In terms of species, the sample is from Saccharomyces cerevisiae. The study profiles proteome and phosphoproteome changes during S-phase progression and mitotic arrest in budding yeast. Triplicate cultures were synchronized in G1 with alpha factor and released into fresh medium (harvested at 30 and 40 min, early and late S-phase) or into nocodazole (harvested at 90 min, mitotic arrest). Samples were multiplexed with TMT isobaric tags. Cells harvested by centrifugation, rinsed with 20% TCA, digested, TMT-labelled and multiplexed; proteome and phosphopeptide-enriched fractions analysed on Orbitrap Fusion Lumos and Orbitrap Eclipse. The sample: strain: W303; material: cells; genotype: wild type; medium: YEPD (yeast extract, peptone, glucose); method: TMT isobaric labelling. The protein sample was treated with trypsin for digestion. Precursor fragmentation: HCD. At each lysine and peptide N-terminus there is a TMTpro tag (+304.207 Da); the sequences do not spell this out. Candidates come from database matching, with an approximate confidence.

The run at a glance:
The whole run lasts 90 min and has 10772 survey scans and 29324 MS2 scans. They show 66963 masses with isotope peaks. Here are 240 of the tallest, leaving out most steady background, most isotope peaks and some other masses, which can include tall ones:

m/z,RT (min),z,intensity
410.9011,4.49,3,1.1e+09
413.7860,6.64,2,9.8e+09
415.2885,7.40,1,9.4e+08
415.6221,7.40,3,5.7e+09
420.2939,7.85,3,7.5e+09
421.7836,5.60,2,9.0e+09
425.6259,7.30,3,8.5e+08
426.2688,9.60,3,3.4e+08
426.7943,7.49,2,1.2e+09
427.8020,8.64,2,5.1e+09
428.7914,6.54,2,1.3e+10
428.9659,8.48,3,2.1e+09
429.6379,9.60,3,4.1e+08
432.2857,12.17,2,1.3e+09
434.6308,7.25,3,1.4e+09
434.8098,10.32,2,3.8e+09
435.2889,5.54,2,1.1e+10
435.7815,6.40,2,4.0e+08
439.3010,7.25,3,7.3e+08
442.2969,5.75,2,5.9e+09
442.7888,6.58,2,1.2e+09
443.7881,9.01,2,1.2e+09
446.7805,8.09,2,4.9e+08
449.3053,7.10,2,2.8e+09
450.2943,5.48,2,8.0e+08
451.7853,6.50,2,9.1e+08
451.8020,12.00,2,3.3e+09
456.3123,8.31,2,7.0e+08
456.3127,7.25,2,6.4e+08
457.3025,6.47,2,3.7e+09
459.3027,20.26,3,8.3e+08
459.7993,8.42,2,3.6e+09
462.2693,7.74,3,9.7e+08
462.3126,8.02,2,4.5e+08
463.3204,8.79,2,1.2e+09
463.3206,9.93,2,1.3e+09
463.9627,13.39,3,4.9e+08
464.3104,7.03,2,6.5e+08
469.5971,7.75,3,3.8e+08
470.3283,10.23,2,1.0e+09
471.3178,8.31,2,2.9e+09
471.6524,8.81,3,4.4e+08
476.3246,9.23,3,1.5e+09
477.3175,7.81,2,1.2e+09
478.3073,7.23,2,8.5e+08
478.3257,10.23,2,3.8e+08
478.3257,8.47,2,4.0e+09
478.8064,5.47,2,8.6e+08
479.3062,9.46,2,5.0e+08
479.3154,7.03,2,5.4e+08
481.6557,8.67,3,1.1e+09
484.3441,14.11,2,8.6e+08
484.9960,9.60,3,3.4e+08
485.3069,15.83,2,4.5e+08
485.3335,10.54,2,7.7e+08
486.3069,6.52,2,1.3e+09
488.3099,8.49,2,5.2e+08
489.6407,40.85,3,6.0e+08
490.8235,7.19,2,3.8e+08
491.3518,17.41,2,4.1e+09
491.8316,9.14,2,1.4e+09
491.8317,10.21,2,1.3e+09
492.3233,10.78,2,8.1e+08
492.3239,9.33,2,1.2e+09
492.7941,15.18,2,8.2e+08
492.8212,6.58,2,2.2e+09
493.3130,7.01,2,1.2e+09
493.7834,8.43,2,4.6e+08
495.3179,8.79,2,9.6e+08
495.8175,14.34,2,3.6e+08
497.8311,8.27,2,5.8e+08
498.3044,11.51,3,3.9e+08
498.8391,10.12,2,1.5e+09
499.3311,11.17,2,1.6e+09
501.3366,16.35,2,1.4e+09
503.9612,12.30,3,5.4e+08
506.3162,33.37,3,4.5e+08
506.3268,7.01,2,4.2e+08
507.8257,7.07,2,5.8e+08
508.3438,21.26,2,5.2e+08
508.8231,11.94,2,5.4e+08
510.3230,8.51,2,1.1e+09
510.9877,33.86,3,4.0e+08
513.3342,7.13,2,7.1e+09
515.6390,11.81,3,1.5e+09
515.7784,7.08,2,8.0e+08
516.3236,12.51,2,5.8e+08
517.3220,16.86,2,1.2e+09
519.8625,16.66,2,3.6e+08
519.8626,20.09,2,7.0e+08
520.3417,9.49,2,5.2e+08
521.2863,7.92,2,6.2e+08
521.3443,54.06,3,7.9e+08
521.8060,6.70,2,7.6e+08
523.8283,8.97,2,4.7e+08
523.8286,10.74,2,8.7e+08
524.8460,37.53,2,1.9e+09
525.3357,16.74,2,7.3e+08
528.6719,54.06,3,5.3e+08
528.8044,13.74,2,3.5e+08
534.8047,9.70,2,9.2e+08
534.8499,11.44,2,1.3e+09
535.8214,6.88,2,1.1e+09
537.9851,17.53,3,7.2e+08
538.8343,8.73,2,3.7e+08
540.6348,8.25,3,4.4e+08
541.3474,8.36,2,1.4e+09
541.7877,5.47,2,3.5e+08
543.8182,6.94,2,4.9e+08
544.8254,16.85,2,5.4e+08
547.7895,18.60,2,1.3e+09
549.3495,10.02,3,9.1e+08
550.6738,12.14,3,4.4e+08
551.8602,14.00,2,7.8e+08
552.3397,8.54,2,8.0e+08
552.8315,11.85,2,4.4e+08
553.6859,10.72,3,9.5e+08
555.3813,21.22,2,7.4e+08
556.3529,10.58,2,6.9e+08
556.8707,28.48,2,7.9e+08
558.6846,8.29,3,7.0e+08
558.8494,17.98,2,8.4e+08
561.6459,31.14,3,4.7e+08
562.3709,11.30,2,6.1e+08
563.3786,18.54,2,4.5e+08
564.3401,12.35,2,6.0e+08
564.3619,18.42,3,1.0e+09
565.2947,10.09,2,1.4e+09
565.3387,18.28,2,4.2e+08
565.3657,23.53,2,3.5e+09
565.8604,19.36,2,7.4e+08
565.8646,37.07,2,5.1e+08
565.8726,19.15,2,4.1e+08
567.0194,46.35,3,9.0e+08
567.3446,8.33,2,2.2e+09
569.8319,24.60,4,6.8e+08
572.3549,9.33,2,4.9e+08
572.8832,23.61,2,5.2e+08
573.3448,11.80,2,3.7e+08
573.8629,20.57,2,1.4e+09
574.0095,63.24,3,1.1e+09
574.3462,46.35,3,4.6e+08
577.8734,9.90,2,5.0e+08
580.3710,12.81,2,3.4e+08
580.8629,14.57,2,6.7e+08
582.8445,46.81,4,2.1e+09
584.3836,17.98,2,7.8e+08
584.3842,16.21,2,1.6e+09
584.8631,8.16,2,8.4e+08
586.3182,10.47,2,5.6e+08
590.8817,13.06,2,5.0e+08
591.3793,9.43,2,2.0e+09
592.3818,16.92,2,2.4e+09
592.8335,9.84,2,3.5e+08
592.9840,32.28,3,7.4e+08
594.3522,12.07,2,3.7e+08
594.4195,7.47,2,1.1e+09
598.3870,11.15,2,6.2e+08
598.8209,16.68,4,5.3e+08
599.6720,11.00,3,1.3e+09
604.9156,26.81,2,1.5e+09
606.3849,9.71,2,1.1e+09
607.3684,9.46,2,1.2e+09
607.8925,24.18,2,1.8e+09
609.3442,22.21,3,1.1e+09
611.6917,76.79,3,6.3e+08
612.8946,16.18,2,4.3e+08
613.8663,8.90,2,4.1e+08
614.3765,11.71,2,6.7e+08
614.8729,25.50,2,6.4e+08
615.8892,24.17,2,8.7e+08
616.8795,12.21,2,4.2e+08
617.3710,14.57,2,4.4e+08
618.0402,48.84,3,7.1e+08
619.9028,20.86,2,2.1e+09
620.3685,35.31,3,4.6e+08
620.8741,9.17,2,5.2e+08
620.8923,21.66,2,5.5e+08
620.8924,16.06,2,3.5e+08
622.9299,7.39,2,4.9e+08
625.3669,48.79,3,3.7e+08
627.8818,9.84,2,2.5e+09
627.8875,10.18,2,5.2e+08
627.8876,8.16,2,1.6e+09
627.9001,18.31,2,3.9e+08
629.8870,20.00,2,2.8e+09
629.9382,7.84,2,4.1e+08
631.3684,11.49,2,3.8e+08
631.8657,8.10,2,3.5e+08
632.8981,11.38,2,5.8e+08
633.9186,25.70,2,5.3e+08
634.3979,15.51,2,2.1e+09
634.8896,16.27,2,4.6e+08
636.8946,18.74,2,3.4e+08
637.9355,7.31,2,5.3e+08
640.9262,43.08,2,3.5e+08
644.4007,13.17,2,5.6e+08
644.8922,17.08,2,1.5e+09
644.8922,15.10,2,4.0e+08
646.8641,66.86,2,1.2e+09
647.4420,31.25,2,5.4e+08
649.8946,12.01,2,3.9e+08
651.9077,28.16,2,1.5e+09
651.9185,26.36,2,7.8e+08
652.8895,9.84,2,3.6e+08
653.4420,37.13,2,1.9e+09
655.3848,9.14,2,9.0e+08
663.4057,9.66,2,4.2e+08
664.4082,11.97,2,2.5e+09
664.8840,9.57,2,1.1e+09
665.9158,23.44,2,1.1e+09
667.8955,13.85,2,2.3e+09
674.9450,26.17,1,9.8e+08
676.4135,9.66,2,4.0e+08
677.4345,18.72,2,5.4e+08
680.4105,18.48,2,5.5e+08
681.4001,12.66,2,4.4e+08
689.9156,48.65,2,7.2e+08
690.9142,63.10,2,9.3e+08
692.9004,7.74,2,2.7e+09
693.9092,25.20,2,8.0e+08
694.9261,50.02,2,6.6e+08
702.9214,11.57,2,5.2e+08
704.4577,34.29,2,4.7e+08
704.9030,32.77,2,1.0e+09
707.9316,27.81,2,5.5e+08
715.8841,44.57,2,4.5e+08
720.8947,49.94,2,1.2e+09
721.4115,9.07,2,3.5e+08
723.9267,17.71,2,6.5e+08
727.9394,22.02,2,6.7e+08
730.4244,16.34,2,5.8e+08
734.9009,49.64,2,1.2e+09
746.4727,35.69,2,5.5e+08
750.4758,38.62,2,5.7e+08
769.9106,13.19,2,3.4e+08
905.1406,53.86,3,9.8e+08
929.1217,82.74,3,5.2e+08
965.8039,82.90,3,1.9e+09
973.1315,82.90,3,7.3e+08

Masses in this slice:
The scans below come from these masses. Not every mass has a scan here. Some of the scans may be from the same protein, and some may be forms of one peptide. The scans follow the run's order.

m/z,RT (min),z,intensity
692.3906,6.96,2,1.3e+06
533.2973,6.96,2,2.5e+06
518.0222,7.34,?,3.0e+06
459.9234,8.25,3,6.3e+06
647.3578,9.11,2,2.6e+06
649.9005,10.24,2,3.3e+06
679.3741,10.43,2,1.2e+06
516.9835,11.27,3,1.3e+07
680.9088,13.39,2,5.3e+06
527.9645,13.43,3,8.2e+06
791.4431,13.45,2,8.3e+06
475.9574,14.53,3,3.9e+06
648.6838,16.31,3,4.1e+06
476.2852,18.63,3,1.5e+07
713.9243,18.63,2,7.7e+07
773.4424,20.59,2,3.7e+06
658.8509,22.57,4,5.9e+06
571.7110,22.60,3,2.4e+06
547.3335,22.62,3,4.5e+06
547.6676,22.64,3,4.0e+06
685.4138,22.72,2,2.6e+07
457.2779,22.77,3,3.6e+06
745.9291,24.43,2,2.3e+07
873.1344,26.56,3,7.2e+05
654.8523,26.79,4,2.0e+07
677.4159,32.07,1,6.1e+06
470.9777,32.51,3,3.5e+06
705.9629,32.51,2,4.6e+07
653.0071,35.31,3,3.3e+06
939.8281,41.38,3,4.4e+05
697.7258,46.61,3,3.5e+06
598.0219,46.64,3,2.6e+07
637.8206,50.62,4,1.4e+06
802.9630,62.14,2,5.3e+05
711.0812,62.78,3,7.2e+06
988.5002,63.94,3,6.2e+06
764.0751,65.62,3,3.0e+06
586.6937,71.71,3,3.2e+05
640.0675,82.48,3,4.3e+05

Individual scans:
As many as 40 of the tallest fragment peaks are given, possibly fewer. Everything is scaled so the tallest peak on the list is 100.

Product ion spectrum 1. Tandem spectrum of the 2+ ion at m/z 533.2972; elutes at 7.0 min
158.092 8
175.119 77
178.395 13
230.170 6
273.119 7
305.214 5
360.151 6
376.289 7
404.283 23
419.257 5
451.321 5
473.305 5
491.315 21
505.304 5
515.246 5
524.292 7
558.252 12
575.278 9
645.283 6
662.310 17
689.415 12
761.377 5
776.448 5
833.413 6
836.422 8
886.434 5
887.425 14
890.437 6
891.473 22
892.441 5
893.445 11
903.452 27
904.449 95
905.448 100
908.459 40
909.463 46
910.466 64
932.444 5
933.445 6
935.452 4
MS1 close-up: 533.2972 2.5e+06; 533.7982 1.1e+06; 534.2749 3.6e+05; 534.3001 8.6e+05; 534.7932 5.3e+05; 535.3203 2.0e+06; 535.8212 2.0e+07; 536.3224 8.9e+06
Possible identities:
  VSPTSDR (99%)
Peak assignments: y(1)-NH3 at 158.092; y(1) at 175.119; y(2)-NH3 at 273.119; whole tag at 305.214; y(3)-NH3 at 360.151; a(1) at 376.289; b(1) at 404.283; b(2)-H2O at 473.305; b(2) at 491.315; prec-H2O^2 at 524.292; y(5)-NH3 at 558.252; y(5) at 575.278; y(6)-NH3 at 645.283; y(6) at 662.310; b(4) at 689.415; b(5) at 776.448; b(6) at 891.473

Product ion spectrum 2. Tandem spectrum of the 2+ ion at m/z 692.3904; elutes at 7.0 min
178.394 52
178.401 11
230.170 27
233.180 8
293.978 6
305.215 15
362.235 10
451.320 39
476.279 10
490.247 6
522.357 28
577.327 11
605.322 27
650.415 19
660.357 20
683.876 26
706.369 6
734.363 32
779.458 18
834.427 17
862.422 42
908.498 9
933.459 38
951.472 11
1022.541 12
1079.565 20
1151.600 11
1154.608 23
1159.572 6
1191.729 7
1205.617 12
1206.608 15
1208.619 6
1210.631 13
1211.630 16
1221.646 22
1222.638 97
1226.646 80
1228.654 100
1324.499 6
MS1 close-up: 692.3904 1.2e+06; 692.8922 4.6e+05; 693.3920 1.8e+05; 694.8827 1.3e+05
Possible identities:
  GNEEQAK (99%)
Peak assignments: whole tag at 305.215; b(1) at 362.235; y(1) at 451.320; b(2) at 476.279; y(2) at 522.357; a(3) at 577.327; b(3) at 605.322; y(3) at 650.415; prec-NH3^2 at 683.876; a(4) at 706.369; b(4) at 734.363; y(4) at 779.458; a(5) at 834.427; b(5) at 862.422; y(5) at 908.498; b(6) at 933.459; y(6) at 1022.541

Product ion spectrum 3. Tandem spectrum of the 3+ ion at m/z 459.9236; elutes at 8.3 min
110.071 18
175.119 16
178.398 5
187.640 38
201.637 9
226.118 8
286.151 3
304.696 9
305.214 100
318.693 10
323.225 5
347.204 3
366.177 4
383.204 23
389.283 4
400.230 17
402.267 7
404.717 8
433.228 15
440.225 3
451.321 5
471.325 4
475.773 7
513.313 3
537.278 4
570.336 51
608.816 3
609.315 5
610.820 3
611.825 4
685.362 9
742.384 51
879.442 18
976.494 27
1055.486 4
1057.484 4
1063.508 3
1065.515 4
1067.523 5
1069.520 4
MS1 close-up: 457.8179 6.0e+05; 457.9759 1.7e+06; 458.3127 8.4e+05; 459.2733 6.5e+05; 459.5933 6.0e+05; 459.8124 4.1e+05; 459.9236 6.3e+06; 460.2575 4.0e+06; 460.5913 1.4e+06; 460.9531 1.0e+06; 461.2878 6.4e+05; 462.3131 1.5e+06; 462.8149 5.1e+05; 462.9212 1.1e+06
Possible identities:
  PPHGDGLPQR (99%)
Peak assignments: Imm-H at 110.071; y(1) at 175.119; internal-PQ at 226.118; y(2)-NH3 at 286.151; whole tag at 305.214; b(3)^2 at 318.693; b(4)^2 at 347.204; y(3)-NH3 at 383.204; y(3) at 400.230; b(1) at 402.267; b(5)^2 at 404.717; b(6)^2 at 433.228; y(8)^2 at 440.225; a(2) at 471.325; y(4) at 513.313; y(5) at 570.336; y(6) at 685.362; y(7) at 742.384; y(8) at 879.442; y(9) at 976.494

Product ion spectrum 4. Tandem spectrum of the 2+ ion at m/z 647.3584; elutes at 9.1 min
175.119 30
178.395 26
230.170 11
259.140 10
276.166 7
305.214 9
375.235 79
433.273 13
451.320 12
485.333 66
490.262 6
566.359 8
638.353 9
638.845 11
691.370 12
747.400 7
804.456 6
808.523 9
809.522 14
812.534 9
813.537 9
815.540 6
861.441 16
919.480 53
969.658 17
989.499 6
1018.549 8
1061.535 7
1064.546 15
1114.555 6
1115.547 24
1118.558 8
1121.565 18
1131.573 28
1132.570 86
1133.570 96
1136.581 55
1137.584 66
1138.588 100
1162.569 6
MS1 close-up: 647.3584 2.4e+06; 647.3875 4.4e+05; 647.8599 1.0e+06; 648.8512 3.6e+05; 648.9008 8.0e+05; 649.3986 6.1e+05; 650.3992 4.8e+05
Possible identities:
  QNGSLDVTR (99%)
Peak assignments: y(1) at 175.119; y(2)-NH3 at 259.140; y(2) at 276.166; whole tag at 305.214; y(3) at 375.235; b(1) at 433.273; y(4) at 490.262; prec-H2O^2 at 638.353; prec-NH3^2 at 638.845; b(4) at 691.370; y(7) at 747.400; b(5) at 804.456; y(8) at 861.441; b(6) at 919.480; b(7) at 1018.549

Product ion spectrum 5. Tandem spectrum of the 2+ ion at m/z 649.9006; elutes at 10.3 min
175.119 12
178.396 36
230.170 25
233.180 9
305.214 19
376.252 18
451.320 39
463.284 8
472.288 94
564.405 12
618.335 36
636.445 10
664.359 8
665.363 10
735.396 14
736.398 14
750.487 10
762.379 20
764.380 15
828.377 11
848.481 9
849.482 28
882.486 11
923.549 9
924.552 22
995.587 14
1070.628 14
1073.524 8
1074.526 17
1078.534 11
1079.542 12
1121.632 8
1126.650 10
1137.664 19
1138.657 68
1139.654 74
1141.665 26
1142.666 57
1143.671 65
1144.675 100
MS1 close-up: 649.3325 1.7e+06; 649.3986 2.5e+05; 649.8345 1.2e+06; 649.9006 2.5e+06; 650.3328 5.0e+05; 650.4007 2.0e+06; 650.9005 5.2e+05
Possible identities:
  ASSNALK (90%)
Peak assignments: whole tag at 305.214; b(1) at 376.252; y(1) at 451.320; b(2) at 463.284; y(2) at 564.405; b(4) at 664.359; b(5) at 735.396; b(6) at 848.481; y(6) at 923.549

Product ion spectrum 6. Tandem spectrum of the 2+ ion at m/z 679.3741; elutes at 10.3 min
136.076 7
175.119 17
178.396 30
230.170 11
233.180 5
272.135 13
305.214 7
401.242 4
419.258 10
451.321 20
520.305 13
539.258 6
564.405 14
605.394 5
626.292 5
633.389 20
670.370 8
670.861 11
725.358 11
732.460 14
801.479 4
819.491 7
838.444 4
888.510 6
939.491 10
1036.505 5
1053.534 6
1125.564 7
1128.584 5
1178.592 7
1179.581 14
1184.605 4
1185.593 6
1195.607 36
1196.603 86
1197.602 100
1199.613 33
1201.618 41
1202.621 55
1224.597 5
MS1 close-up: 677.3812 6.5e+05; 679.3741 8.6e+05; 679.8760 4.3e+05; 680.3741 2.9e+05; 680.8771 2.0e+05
Possible identities:
  NTIVSSYNR (99%)
Peak assignments: Imm-Y at 136.076; y(1) at 175.119; y(2)-NH3 at 272.135; whole tag at 305.214; internal-TIVS at 401.242; b(1) at 419.258; b(2) at 520.305; y(4) at 539.258; a(3) at 605.394; y(5) at 626.292; b(3) at 633.389; prec-H2O^2 at 670.370; prec-NH3^2 at 670.861; y(6) at 725.358; b(4) at 732.460; b(5)-H2O at 801.479; b(5) at 819.491; y(7) at 838.444; b(6)-H2O at 888.510; y(8) at 939.491

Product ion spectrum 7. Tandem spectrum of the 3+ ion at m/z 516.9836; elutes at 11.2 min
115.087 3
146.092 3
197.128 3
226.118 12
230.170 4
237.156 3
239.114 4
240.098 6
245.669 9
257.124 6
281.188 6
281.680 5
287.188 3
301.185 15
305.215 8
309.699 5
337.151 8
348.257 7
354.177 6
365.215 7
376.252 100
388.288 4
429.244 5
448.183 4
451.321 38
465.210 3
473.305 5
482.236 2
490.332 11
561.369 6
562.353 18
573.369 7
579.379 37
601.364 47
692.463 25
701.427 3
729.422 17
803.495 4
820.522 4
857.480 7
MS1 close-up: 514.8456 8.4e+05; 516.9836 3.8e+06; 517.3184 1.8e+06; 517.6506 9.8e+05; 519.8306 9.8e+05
Possible identities:
  APQQQLQK (99%)
Peak assignments: internal-PQ at 226.118; internal-QQ at 257.124; y(2)-NH3^2 at 281.680; whole tag at 305.215; a(1) at 348.257; internal-PQQ at 354.177; b(1) at 376.252; y(1) at 451.321; b(2) at 473.305; internal-PQQQ at 482.236; y(2)-H2O at 561.369; y(2)-NH3 at 562.353; a(3) at 573.369; y(2) at 579.379; b(3) at 601.364; y(3) at 692.463; a(4) at 701.427; b(4) at 729.422; y(4)-NH3 at 803.495; y(4) at 820.522; b(5) at 857.480

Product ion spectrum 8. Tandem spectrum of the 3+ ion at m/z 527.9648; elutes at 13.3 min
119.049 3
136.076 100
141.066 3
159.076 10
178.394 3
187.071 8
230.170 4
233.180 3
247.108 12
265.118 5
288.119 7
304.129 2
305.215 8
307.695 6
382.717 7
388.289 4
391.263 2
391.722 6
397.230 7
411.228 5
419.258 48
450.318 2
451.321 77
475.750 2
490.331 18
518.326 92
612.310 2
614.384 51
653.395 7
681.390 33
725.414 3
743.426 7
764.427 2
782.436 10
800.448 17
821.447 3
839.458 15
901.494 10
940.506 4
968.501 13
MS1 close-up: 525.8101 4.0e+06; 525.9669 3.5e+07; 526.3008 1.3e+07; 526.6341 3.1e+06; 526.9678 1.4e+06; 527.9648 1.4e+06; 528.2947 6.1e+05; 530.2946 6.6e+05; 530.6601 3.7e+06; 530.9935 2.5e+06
Possible identities:
  NVYTGEYK (99%)
Peak assignments: Imm-Y at 136.076; internal-TG-H2O at 141.066; internal-TG at 159.076; internal-GE at 187.071; internal-YT-H2O at 247.108; internal-YT at 265.118; internal-TGE at 288.119; whole tag at 305.215; y(2)^2 at 307.695; a(1) at 391.263; y(4)-H2O^2 at 391.722; b(1) at 419.258; y(1) at 451.321; a(2) at 490.331; b(2) at 518.326; y(2) at 614.384; a(3) at 653.395; b(3) at 681.390; y(3)-H2O at 725.414; y(3) at 743.426; b(4)-H2O at 764.427; b(4) at 782.436; y(4) at 800.448; b(5)-H2O at 821.447; b(5) at 839.458; y(5) at 901.494; a(6) at 940.506; b(6) at 968.501

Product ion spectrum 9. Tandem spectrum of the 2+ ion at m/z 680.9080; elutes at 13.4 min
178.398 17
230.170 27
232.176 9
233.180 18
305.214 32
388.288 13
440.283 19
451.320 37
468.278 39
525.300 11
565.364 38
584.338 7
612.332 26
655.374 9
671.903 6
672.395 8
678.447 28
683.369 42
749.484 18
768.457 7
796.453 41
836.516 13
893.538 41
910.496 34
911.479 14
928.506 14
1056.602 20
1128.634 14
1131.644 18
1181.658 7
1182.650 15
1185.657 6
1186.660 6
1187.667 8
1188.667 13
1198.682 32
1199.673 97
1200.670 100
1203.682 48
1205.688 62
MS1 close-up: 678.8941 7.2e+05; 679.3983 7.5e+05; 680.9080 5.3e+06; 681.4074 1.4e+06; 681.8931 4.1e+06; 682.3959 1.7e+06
Possible identities:
  YGSALNK (99%)
Peak assignments: whole tag at 305.214; a(1) at 440.283; y(1) at 451.320; b(1) at 468.278; b(2) at 525.300; y(2) at 565.364; a(3) at 584.338; b(3) at 612.332; a(4) at 655.374; prec-H2O^2 at 671.903; prec-NH3^2 at 672.395; y(3) at 678.447; b(4) at 683.369; y(4) at 749.484; a(5) at 768.457; b(5) at 796.453; y(5) at 836.516; y(6) at 893.538; b(6) at 910.496

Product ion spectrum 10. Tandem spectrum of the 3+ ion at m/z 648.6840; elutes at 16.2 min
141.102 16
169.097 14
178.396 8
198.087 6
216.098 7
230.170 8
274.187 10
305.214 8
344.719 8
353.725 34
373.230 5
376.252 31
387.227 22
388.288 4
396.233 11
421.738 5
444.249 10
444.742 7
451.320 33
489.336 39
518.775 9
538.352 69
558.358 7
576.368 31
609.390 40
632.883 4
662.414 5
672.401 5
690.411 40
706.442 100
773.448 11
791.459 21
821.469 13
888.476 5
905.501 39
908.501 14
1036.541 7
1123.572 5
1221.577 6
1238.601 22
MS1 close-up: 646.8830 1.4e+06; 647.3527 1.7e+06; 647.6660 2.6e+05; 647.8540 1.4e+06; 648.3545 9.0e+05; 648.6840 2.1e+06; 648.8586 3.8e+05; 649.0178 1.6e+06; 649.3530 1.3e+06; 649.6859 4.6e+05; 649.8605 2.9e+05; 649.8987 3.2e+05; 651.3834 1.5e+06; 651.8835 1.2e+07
Possible identities:
  ALSNTNMSDPASK (99%)
Peak assignments: internal-PA-CO at 141.102; internal-PA at 169.097; internal-NT-H2O at 198.087; internal-NT at 216.098; whole tag at 305.214; y(4)-H2O^2 at 344.719; y(4)^2 at 353.725; b(1) at 376.252; y(1) at 451.320; b(2) at 489.336; y(2) at 538.352; b(3)-H2O at 558.358; b(3) at 576.368; y(3) at 609.390; a(4) at 662.414; b(4)-H2O at 672.401; b(4) at 690.411; y(4) at 706.442; b(5)-H2O at 773.448; b(5) at 791.459; y(5) at 821.469; b(6)-NH3 at 888.476; b(6) at 905.501; y(6) at 908.501; b(7) at 1036.541; b(8) at 1123.572; b(9)-NH3 at 1221.577; b(9) at 1238.601

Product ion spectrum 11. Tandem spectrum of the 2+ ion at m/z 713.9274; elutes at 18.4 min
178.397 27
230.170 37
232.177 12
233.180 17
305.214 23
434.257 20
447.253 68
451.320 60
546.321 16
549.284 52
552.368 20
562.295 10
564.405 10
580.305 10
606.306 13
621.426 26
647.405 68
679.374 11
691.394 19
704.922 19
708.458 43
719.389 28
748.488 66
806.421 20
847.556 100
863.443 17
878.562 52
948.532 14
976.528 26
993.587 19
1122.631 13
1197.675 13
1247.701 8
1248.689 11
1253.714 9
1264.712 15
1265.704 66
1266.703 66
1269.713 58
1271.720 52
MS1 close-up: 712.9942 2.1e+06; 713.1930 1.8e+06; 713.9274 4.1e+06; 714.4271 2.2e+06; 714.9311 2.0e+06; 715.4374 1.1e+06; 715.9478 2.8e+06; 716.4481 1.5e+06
Possible identities:
  EDGISGLK (99%)
Peak assignments: whole tag at 305.214; b(1) at 434.257; y(1) at 451.320; b(2) at 549.284; y(2) at 564.405; b(3) at 606.306; y(3) at 621.426; a(4) at 691.394; prec-H2O^2 at 704.922; y(4) at 708.458; b(4) at 719.389; b(5) at 806.421; b(6) at 863.443; y(6) at 878.562; a(7) at 948.532; b(7) at 976.528; y(7) at 993.587

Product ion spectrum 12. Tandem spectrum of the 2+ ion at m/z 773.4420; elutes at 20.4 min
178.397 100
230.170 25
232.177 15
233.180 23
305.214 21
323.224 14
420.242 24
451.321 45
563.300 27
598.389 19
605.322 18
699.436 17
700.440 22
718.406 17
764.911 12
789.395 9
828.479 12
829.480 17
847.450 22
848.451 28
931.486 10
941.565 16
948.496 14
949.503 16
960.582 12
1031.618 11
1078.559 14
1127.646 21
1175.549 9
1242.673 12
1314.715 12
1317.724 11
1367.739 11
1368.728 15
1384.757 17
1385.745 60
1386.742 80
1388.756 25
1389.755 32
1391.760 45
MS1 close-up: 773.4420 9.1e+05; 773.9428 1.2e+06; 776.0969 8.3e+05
Possible identities:
  DGQLETFK (99%)
Peak assignments: whole tag at 305.214; b(1) at 420.242; y(1) at 451.321; y(2) at 598.389; b(3) at 605.322; y(3) at 699.436; b(4) at 718.406; y(4) at 828.479; b(5) at 847.450; y(5) at 941.565; b(6) at 948.496; b(6) isotope at 949.503

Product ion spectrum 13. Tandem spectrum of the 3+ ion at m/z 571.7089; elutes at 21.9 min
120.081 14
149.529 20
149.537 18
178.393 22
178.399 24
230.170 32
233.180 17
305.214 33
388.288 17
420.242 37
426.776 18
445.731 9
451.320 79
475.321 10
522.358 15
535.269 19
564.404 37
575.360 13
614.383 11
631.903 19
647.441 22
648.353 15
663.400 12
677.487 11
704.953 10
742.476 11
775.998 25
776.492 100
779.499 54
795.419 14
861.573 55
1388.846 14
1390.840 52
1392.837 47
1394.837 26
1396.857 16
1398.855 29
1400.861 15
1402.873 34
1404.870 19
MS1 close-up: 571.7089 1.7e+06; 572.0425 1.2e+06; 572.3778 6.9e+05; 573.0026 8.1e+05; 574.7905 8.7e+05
Possible identities:
  DKPSLLK (99%)
Peak assignments: whole tag at 305.214; b(1) at 420.242; b(2)^2 at 426.776; y(1) at 451.320; y(2) at 564.404; b(5)^2 at 575.360; b(6)^2 at 631.903; y(6)^2 at 647.441; y(3) at 677.487; y(5) at 861.573

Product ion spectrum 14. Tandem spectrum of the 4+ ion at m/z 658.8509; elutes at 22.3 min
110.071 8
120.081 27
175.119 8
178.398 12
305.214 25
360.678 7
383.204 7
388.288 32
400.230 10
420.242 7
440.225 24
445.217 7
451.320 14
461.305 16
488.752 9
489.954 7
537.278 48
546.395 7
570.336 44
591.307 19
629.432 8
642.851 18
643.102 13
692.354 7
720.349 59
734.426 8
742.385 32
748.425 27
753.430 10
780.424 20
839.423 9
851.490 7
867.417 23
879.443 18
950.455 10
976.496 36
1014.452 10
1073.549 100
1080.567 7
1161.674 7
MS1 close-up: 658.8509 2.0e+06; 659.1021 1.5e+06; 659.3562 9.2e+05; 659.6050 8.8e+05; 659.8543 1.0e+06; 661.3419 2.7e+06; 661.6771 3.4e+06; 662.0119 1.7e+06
Compared with scan 3, this peptide measures about 1254.63 Da heavier. Shared peaks include that scan's y(1), y(3), y(5), y(7), y(8), y(8)^2 and y(9).
Possible identities:
  DGNEFM(ox)LKPPHGDGLPQR (99%)
Peak assignments: Imm-H at 110.071; Imm-F at 120.081; y(1) at 175.119; whole tag at 305.214; y(3)-NH3 at 383.204; y(3) at 400.230; b(1) at 420.242; y(8)^2 at 440.225; y(9)^2 at 488.752; y(10)^2 at 537.278; internal-LK at 546.395; y(5) at 570.336; b(3) at 591.307; prec-CH4SO^4 at 642.851; prec-CH4SO^4 isotope at 643.102; a(4) at 692.354; b(4) at 720.349; y(7) at 742.385; y(11)^2 at 753.430; b(8)^2 at 780.424; a(5) at 839.423; b(5) at 867.417; y(8) at 879.443; b(6)-CH4SO at 950.455; y(9) at 976.496; b(6) at 1014.452; y(10) at 1073.549

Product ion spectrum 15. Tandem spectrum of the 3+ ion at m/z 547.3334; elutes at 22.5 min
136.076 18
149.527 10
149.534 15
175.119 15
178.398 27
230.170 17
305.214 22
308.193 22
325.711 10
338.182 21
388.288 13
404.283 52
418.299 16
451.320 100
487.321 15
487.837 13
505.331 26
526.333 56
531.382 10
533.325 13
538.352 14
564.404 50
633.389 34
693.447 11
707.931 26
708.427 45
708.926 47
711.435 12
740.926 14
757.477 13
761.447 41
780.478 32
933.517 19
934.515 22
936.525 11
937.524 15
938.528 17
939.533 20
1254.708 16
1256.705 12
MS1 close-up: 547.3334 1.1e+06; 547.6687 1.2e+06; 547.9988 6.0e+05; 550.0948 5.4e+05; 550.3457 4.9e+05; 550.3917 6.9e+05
Possible identities:
  VTQQVSELK (99%)
Peak assignments: whole tag at 305.214; b(1) at 404.283; y(1) at 451.320; b(2)-H2O at 487.321; b(2) at 505.331; y(2) at 564.404; b(3) at 633.389; y(3) at 693.447; b(4) at 761.447; y(4) at 780.478

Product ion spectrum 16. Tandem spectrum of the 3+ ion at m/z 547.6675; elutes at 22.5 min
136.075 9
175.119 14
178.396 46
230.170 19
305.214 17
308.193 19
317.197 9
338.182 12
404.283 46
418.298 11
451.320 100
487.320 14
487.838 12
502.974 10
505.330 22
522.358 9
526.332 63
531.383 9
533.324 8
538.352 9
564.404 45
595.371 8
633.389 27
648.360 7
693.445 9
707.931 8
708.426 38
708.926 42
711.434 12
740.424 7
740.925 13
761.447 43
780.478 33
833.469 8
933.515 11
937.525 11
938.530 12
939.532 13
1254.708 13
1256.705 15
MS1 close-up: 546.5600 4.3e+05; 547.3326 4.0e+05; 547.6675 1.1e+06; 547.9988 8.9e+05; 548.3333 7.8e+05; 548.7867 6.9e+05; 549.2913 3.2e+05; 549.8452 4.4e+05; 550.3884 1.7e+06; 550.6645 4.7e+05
Possible identities:
  VTQQVSELK at M+1 (99%)
Peak assignments: whole tag at 305.214; b(1) at 404.283; y(1) at 451.320; b(2)-H2O at 487.320; b(2) at 505.330; y(2) at 564.404; b(3) at 633.389; y(3) at 693.445; b(4) at 761.447; y(4) at 780.478

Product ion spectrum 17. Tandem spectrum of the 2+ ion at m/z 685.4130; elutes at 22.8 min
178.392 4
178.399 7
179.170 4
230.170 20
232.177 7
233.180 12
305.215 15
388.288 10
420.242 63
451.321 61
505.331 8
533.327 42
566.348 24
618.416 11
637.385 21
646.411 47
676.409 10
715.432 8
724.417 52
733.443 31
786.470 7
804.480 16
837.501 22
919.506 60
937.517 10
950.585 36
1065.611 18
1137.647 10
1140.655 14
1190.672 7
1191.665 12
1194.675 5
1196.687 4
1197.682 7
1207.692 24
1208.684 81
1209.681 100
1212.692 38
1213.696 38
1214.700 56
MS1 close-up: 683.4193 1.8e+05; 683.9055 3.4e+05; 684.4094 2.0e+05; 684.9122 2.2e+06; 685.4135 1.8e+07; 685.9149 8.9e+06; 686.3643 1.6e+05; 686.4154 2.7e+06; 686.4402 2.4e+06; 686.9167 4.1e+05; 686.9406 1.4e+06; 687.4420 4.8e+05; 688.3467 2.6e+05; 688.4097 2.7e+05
Possible identities:
  DLLSADK (99%)
Peak assignments: whole tag at 305.215; b(1) at 420.242; y(1) at 451.321; a(2) at 505.331; b(2) at 533.327; y(2) at 566.348; a(3) at 618.416; y(3) at 637.385; b(3) at 646.411; prec-H2O^2 at 676.409; b(4)-H2O at 715.432; y(4) at 724.417; b(4) at 733.443; b(5)-H2O at 786.470; b(5) at 804.480; y(5) at 837.501; b(6) at 919.506; y(6) at 950.585

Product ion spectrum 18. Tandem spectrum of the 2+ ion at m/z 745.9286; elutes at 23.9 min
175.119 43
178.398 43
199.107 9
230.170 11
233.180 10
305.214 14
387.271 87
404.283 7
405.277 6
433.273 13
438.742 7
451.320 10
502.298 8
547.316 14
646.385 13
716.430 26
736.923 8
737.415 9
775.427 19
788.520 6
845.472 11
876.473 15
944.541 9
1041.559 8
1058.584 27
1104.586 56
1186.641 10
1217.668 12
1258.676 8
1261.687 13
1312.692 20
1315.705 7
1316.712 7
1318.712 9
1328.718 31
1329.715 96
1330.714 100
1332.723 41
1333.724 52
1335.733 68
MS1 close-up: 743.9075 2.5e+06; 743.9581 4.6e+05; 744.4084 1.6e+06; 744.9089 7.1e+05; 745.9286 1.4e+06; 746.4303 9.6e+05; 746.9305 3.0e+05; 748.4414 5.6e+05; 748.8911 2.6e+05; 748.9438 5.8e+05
Possible identities:
  QNVETLDIVR (99%)
Peak assignments: y(1) at 175.119; whole tag at 305.214; y(3) at 387.271; a(1) at 405.277; b(1) at 433.273; y(4) at 502.298; b(2) at 547.316; b(3) at 646.385; y(6) at 716.430; prec-H2O^2 at 736.923; prec-NH3^2 at 737.415; b(4) at 775.427; y(7) at 845.472; b(5) at 876.473; y(8) at 944.541; y(9)-NH3 at 1041.559; y(9) at 1058.584; b(7) at 1104.586; b(8) at 1217.668

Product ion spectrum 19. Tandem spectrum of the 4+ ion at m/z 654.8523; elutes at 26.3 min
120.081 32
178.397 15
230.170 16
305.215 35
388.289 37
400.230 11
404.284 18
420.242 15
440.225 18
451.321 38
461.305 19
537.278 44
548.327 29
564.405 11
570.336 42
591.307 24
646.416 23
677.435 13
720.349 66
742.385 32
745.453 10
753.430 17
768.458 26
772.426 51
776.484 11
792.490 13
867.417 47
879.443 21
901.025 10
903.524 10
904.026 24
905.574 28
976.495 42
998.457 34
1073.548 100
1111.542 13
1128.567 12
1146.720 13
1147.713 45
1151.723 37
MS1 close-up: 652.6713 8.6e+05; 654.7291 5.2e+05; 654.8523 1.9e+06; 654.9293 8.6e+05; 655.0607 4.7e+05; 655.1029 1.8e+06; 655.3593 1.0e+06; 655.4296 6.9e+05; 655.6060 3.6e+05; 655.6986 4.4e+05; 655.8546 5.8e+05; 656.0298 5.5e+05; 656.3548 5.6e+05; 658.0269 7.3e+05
Relative to scan 14, the neutral mass is about 15.99 Da lighter. Shared peaks include scan 14's y(5), y(7), y(8), y(8)^2, y(9), y(10), y(10)^2 and y(11)^2. Shifted by that mass, divided by the ion's charge: scan 14's b(6) to 998.457, b(8)^2 to 772.426.
Possible identities:
  DGNEFMLKPPHGDGLPQR (99%)
Peak assignments: Imm-F at 120.081; whole tag at 305.215; y(3) at 400.230; b(1) at 420.242; y(8)^2 at 440.225; y(10)^2 at 537.278; y(5) at 570.336; b(3) at 591.307; internal-MLK at 677.435; b(4) at 720.349; y(7) at 742.385; y(11)^2 at 753.430; b(8)^2 at 772.426; b(5) at 867.417; y(8) at 879.443; y(9) at 976.495; b(6) at 998.457; y(10) at 1073.548; b(7) at 1111.542

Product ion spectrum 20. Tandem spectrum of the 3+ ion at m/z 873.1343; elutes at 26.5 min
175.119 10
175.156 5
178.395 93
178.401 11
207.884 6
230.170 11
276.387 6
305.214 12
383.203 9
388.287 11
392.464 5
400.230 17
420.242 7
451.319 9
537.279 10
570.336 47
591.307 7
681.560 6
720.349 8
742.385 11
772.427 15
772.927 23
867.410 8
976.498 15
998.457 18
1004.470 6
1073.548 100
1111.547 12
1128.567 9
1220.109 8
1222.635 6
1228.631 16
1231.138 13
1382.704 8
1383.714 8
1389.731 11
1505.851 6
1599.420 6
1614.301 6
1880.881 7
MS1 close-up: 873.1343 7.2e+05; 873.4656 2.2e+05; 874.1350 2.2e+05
Possible identities:
  DGNEFMLKPPHGDGLPQR at M+1 (99%)
Peak assignments: y(1) at 175.119; whole tag at 305.214; y(3)-NH3 at 383.203; y(3) at 400.230; b(1) at 420.242; y(10)^2 at 537.279; y(5) at 570.336; b(3) at 591.307; b(4) at 720.349; y(7) at 742.385; b(8)^2 at 772.427; b(8)^2 isotope at 772.927; b(5) at 867.410; y(9) at 976.498; b(6) at 998.457; y(10) at 1073.548; b(7) at 1111.547; y(11) at 1505.851

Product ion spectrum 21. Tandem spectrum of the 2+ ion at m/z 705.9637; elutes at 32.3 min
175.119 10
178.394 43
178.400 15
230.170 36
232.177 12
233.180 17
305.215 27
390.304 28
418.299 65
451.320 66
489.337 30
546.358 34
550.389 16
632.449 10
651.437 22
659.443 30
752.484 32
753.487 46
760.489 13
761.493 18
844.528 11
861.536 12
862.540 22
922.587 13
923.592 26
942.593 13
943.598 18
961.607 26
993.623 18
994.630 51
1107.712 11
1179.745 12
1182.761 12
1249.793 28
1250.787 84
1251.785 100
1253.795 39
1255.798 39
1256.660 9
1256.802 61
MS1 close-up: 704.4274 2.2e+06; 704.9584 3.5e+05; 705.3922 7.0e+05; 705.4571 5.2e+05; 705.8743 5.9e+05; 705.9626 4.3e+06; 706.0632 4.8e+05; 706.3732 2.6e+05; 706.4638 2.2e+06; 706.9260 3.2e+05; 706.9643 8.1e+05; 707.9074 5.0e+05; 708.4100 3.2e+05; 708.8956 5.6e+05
Possible identities:
  LAGITTVK (99%)
Peak assignments: whole tag at 305.215; a(1) at 390.304; b(1) at 418.299; y(1) at 451.320; b(2) at 489.337; b(3) at 546.358; y(2) at 550.389; y(3) at 651.437; b(4) at 659.443; y(4) at 752.484; b(5) at 760.489; b(6) at 861.536; y(6) at 922.587; b(7)-H2O at 942.593; y(7) at 993.623

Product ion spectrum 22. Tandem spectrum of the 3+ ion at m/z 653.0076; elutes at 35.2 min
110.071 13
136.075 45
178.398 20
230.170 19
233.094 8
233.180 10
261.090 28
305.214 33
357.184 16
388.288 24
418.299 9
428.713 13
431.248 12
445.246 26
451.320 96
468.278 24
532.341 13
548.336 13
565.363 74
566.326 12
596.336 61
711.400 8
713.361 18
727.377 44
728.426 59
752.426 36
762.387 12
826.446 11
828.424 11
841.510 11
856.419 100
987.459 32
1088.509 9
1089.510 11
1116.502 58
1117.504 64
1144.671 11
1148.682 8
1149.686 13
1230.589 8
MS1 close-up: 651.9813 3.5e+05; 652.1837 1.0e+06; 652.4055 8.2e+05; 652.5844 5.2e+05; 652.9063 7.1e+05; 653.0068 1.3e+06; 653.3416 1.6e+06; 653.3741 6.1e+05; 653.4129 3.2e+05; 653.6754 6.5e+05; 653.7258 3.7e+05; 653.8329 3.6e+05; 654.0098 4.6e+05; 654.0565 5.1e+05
Possible identities:
  YQMEMEIYNK (99%)
Peak assignments: Imm-Y at 136.075; internal-ME-CO at 233.094; internal-ME at 261.090; whole tag at 305.214; y(1) at 451.320; b(1) at 468.278; y(2)-NH3 at 548.336; y(2) at 565.363; b(2) at 596.336; y(3)-NH3 at 711.400; b(3) at 727.377; y(3) at 728.426; a(4) at 828.424; y(4) at 841.510; b(4) at 856.419; b(5) at 987.459; a(6) at 1088.509; a(6) isotope at 1089.510; b(6) at 1116.502; b(6) isotope at 1117.504

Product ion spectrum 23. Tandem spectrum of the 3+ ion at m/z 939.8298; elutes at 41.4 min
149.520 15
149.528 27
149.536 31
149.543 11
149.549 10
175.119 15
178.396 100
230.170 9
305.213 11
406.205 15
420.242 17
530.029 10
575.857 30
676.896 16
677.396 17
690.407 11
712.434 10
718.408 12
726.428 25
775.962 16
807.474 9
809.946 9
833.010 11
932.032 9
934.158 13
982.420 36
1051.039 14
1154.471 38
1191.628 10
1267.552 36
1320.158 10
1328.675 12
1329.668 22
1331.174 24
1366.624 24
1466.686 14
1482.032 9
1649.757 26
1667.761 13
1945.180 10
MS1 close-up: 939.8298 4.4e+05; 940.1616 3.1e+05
Possible identities:
  DQGIKW(ox)VVIGDENFGEGSSR (90%)
Peak assignments: y(1) at 175.119; whole tag at 305.213; y(4) at 406.205; b(1) at 420.242; b(5)^2 at 575.857; b(6)^2 at 676.896; b(6)^2 isotope at 677.396; a(4) at 690.407; b(4) at 718.408; b(7)^2 at 726.428; b(8)^2 at 775.962; prec-NH3^3 at 934.158; y(9) at 982.420; y(11) at 1154.471; y(12) at 1267.552; y(13) at 1366.624; y(15)-H2O at 1649.757; y(15) at 1667.761

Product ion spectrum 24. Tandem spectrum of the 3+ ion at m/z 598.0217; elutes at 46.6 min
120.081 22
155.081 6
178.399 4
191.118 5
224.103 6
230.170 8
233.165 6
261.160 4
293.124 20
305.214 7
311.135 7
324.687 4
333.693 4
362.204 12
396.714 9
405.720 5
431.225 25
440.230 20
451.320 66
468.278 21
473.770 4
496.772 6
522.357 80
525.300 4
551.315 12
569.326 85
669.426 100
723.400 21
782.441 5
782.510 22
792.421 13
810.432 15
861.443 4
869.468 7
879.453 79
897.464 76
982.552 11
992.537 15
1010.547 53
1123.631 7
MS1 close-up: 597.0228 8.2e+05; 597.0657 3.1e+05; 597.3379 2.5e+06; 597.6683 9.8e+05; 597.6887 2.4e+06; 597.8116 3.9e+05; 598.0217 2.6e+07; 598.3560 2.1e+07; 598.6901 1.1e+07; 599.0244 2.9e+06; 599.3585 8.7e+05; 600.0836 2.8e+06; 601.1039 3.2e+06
Possible identities:
  YTPGSSLIFAK (99%)
Peak assignments: Imm-F at 120.081; internal-PG at 155.081; internal-IF-CO at 233.165; internal-IF at 261.160; whole tag at 305.214; y(1) at 451.320; b(1) at 468.278; y(2) at 522.357; b(2)-H2O at 551.315; b(2) at 569.326; y(3) at 669.426; b(4) at 723.400; a(5) at 782.441; y(4) at 782.510; b(5)-H2O at 792.421; b(5) at 810.432; a(6) at 869.468; b(6)-H2O at 879.453; b(6) at 897.464; a(7) at 982.552; b(7)-H2O at 992.537; b(7) at 1010.547; b(8) at 1123.631

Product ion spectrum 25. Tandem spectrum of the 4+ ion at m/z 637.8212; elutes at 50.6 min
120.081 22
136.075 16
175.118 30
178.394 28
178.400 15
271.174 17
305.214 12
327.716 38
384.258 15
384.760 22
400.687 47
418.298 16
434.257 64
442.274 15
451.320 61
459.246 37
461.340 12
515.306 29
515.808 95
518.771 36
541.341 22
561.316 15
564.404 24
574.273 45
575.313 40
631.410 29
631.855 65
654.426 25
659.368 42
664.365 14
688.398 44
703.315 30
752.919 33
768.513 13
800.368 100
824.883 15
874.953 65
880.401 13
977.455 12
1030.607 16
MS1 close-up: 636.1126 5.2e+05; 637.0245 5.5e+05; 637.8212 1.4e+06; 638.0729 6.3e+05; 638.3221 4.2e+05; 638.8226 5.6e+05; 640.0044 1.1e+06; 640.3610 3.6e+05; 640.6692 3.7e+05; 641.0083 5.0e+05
Possible identities:
  EPQLQNLLIEEDPEDFHR and a sodium ion in place of a proton (+21.982 Da), position not fixed by the fragments (40%)
  something else (60%)
Peak assignments: Imm-F at 120.081; y(1) at 175.118; whole tag at 305.214; y(6)^2 at 400.687; b(1) at 434.257; y(3) at 459.246; y(4) at 574.273; b(3) at 659.368; y(5) at 703.315; y(6) at 800.368; y(13)^2 at 824.883; y(14)-NH3^2 at 880.401

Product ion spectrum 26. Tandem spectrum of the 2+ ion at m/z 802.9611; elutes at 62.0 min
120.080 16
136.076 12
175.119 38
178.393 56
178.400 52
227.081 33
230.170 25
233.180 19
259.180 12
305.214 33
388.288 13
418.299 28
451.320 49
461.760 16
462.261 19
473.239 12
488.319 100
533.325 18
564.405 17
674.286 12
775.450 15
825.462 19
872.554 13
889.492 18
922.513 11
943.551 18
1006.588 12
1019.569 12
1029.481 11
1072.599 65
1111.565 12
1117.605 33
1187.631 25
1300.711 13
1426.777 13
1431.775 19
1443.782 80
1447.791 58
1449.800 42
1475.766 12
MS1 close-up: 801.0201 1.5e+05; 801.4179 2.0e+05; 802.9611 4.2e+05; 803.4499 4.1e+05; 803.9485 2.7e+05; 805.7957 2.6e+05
Possible identities:
  LDELNIDLSLR (99%)
Peak assignments: y(1) at 175.119; whole tag at 305.214; b(1) at 418.299; y(4) at 488.319; b(2) at 533.325; b(4) at 775.450; b(5) at 889.492; y(8) at 943.551; y(9) at 1072.599; b(7) at 1117.605; y(10) at 1187.631

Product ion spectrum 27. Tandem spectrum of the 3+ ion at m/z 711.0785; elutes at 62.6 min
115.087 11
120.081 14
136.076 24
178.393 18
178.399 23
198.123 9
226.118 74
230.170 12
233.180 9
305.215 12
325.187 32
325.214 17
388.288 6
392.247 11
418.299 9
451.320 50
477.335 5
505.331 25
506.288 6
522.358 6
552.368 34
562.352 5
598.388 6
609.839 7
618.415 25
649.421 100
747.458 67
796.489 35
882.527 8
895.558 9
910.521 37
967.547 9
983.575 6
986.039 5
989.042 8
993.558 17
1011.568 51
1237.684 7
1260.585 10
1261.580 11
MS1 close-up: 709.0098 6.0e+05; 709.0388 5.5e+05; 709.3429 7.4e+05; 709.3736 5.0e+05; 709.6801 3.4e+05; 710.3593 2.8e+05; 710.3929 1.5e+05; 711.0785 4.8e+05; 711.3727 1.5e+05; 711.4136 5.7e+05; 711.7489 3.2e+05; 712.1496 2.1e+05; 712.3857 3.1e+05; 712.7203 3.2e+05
Possible identities:
  SLLEYTPQVFPTK (99%)
Peak assignments: Imm-F at 120.081; Imm-Y at 136.076; internal-PQ-CO at 198.123; internal-PQ at 226.118; whole tag at 305.215; internal-PQV at 325.187; y(3)^2 at 325.214; b(1) at 392.247; y(1) at 451.320; a(2) at 477.335; b(2) at 505.331; y(2) at 552.368; b(3) at 618.415; y(3) at 649.421; b(4) at 747.458; y(4) at 796.489; a(5) at 882.527; y(5) at 895.558; b(5) at 910.521; a(6) at 983.575; b(6)-H2O at 993.558; b(6) at 1011.568

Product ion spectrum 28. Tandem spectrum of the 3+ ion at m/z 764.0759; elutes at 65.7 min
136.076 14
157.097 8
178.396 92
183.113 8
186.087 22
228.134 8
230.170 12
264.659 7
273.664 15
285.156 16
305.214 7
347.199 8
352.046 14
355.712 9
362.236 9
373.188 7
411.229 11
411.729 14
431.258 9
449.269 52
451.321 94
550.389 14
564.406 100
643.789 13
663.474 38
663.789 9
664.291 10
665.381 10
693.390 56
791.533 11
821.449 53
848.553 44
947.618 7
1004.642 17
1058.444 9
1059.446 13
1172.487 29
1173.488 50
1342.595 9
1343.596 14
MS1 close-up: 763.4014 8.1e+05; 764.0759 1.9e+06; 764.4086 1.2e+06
Possible identities: no confident match

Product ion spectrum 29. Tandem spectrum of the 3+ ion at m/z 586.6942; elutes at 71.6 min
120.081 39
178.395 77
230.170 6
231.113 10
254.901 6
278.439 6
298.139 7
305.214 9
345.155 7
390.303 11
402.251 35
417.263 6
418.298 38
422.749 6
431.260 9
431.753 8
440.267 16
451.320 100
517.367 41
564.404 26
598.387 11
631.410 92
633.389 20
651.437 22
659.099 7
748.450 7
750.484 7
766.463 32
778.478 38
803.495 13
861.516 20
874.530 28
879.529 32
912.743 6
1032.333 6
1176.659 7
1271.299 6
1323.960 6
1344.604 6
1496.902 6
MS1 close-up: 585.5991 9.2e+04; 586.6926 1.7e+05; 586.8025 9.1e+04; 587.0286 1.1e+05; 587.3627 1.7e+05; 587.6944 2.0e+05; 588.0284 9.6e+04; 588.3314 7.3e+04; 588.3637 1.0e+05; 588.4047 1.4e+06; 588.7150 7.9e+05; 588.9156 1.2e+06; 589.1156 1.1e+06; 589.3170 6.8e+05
Possible identities:
  LVNFTLDSLK (99%)
Peak assignments: Imm-F at 120.081; whole tag at 305.214; a(1) at 390.303; b(1) at 418.298; y(1) at 451.320; b(2) at 517.367; y(2) at 564.404; b(3) at 631.410; y(3) at 651.437; y(4)-H2O at 748.450; a(4) at 750.484; y(4) at 766.463; b(4) at 778.478; b(5)-H2O at 861.516; b(5) at 879.529; b(8)-H2O at 1176.659

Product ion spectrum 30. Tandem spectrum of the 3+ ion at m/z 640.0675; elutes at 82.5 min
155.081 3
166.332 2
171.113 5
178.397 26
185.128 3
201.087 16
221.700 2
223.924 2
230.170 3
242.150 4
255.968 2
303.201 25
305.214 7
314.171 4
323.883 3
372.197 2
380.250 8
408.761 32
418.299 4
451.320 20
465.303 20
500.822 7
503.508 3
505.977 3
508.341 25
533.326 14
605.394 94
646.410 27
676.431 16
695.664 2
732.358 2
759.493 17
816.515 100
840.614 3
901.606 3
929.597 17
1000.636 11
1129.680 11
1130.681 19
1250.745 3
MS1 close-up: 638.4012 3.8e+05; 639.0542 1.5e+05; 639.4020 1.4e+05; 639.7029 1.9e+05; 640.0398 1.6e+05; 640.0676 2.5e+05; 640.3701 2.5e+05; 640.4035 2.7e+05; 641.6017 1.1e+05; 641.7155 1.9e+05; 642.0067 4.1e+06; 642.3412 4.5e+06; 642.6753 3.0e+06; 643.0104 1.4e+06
Possible identities:
  IDILGLAELAPGK (99%)
Peak assignments: internal-PG at 155.081; internal-LG at 171.113; internal-LA at 185.128; internal-AE at 201.087; internal-GLA at 242.150; y(3)^2 at 303.201; whole tag at 305.214; internal-LAE at 314.171; b(1) at 418.299; y(1) at 451.320; y(2) at 508.341; b(2) at 533.326; y(3) at 605.394; b(3) at 646.410; y(4) at 676.431; b(4) at 759.493; b(5) at 816.515; a(6) at 901.606; b(6) at 929.597; b(7) at 1000.636; b(8) at 1129.680

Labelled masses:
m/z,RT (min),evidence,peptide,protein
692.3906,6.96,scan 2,GNEEQAK,YMR226C
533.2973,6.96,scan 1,VSPTSDR,ACO1
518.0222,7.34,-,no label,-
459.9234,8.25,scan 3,PPHGDGLPQR,ACO1
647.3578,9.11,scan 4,QNGSLDVTR,NHP10
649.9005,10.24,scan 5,ASSNALK,RSM28
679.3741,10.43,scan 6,NTIVSSYNR,ACO1
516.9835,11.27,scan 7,APQQQLQK,RSM28
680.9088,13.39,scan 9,YGSALNK,ACO1
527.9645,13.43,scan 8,NVYTGEYK,ACO1
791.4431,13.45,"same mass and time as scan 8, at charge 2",NVYTGEYK,ACO1
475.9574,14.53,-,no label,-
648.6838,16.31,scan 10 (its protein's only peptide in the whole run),ALSNTNMSDPASK,BUD14 (rests on one peptide)
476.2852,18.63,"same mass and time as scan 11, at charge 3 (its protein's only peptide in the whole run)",EDGISGLK,GIS2 (rests on one peptide)
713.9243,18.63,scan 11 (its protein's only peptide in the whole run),EDGISGLK,GIS2 (rests on one peptide)
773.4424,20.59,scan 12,DGQLETFK,ACO1
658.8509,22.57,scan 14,DGNEFM(ox)LKPPHGDGLPQR,ACO1
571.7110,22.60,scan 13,DKPSLLK,PRD1
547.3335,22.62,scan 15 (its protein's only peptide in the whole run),VTQQVSELK,WRS1 (rests on one peptide)
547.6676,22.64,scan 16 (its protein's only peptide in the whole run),VTQQVSELK at M+1,WRS1 (rests on one peptide)
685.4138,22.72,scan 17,DLLSADK,ACO1
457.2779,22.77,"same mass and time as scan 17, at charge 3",DLLSADK,ACO1
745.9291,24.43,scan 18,QNVETLDIVR,ACO1
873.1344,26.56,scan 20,DGNEFMLKPPHGDGLPQR at M+1,ACO1
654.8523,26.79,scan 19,DGNEFMLKPPHGDGLPQR,ACO1
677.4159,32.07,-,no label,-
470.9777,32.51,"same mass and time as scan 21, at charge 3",LAGITTVK,ACO1
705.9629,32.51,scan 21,LAGITTVK,ACO1
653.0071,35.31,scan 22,YQMEMEIYNK,NHP10
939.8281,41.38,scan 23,DQGIKW(ox)VVIGDENFGEGSSR,ACO1
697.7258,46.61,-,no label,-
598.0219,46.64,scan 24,YTPGSSLIFAK,RSM28
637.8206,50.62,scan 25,EPQLQNLLIEEDPEDFHR with a sodium ion in place of a proton (+21.982 Da) (unlocalised) (only a guess),"RSM28, if the peptide is right"
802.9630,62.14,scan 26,LDELNIDLSLR,PRD1
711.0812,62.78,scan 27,SLLEYTPQVFPTK,RSM28
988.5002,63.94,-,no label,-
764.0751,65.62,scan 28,no label,-
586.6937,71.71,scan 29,LVNFTLDSLK,RSM28
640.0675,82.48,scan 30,IDILGLAELAPGK,ACO1

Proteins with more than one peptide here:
- Scans 1, 3, 6, 8, 9, 12, 14, 17, 18, 19, 20, 21, 23 and 30: 12 peptides of Aconitate hydratase, mitochondrial (ACO1, P19414). These scans cover residues 43-52, 247-254, 321-327, 427-434, 463-471, 515-532, 555-561, 631-638, 649-668, 721-733 and 765-771 of its 778 residues.
- Scans 4 and 22: 2 peptides of Non-histone protein 10 (NHP10, Q03435). These scans cover residues 114-122 and 150-159 of its 203 residues.
- Scans 5, 7, 24, 27 and 29: 5 peptides of Small ribosomal subunit protein mS46 (RSM28, Q03430). These scans cover residues 37-43, 183-190, 209-221, 225-234 and 264-274 of its 361 residues. Scan 25 may belong here too.
- Scans 13 and 26: 2 peptides of Saccharolysin (PRD1, P25375). These scans cover residues 120-130 and 486-492 of its 712 residues.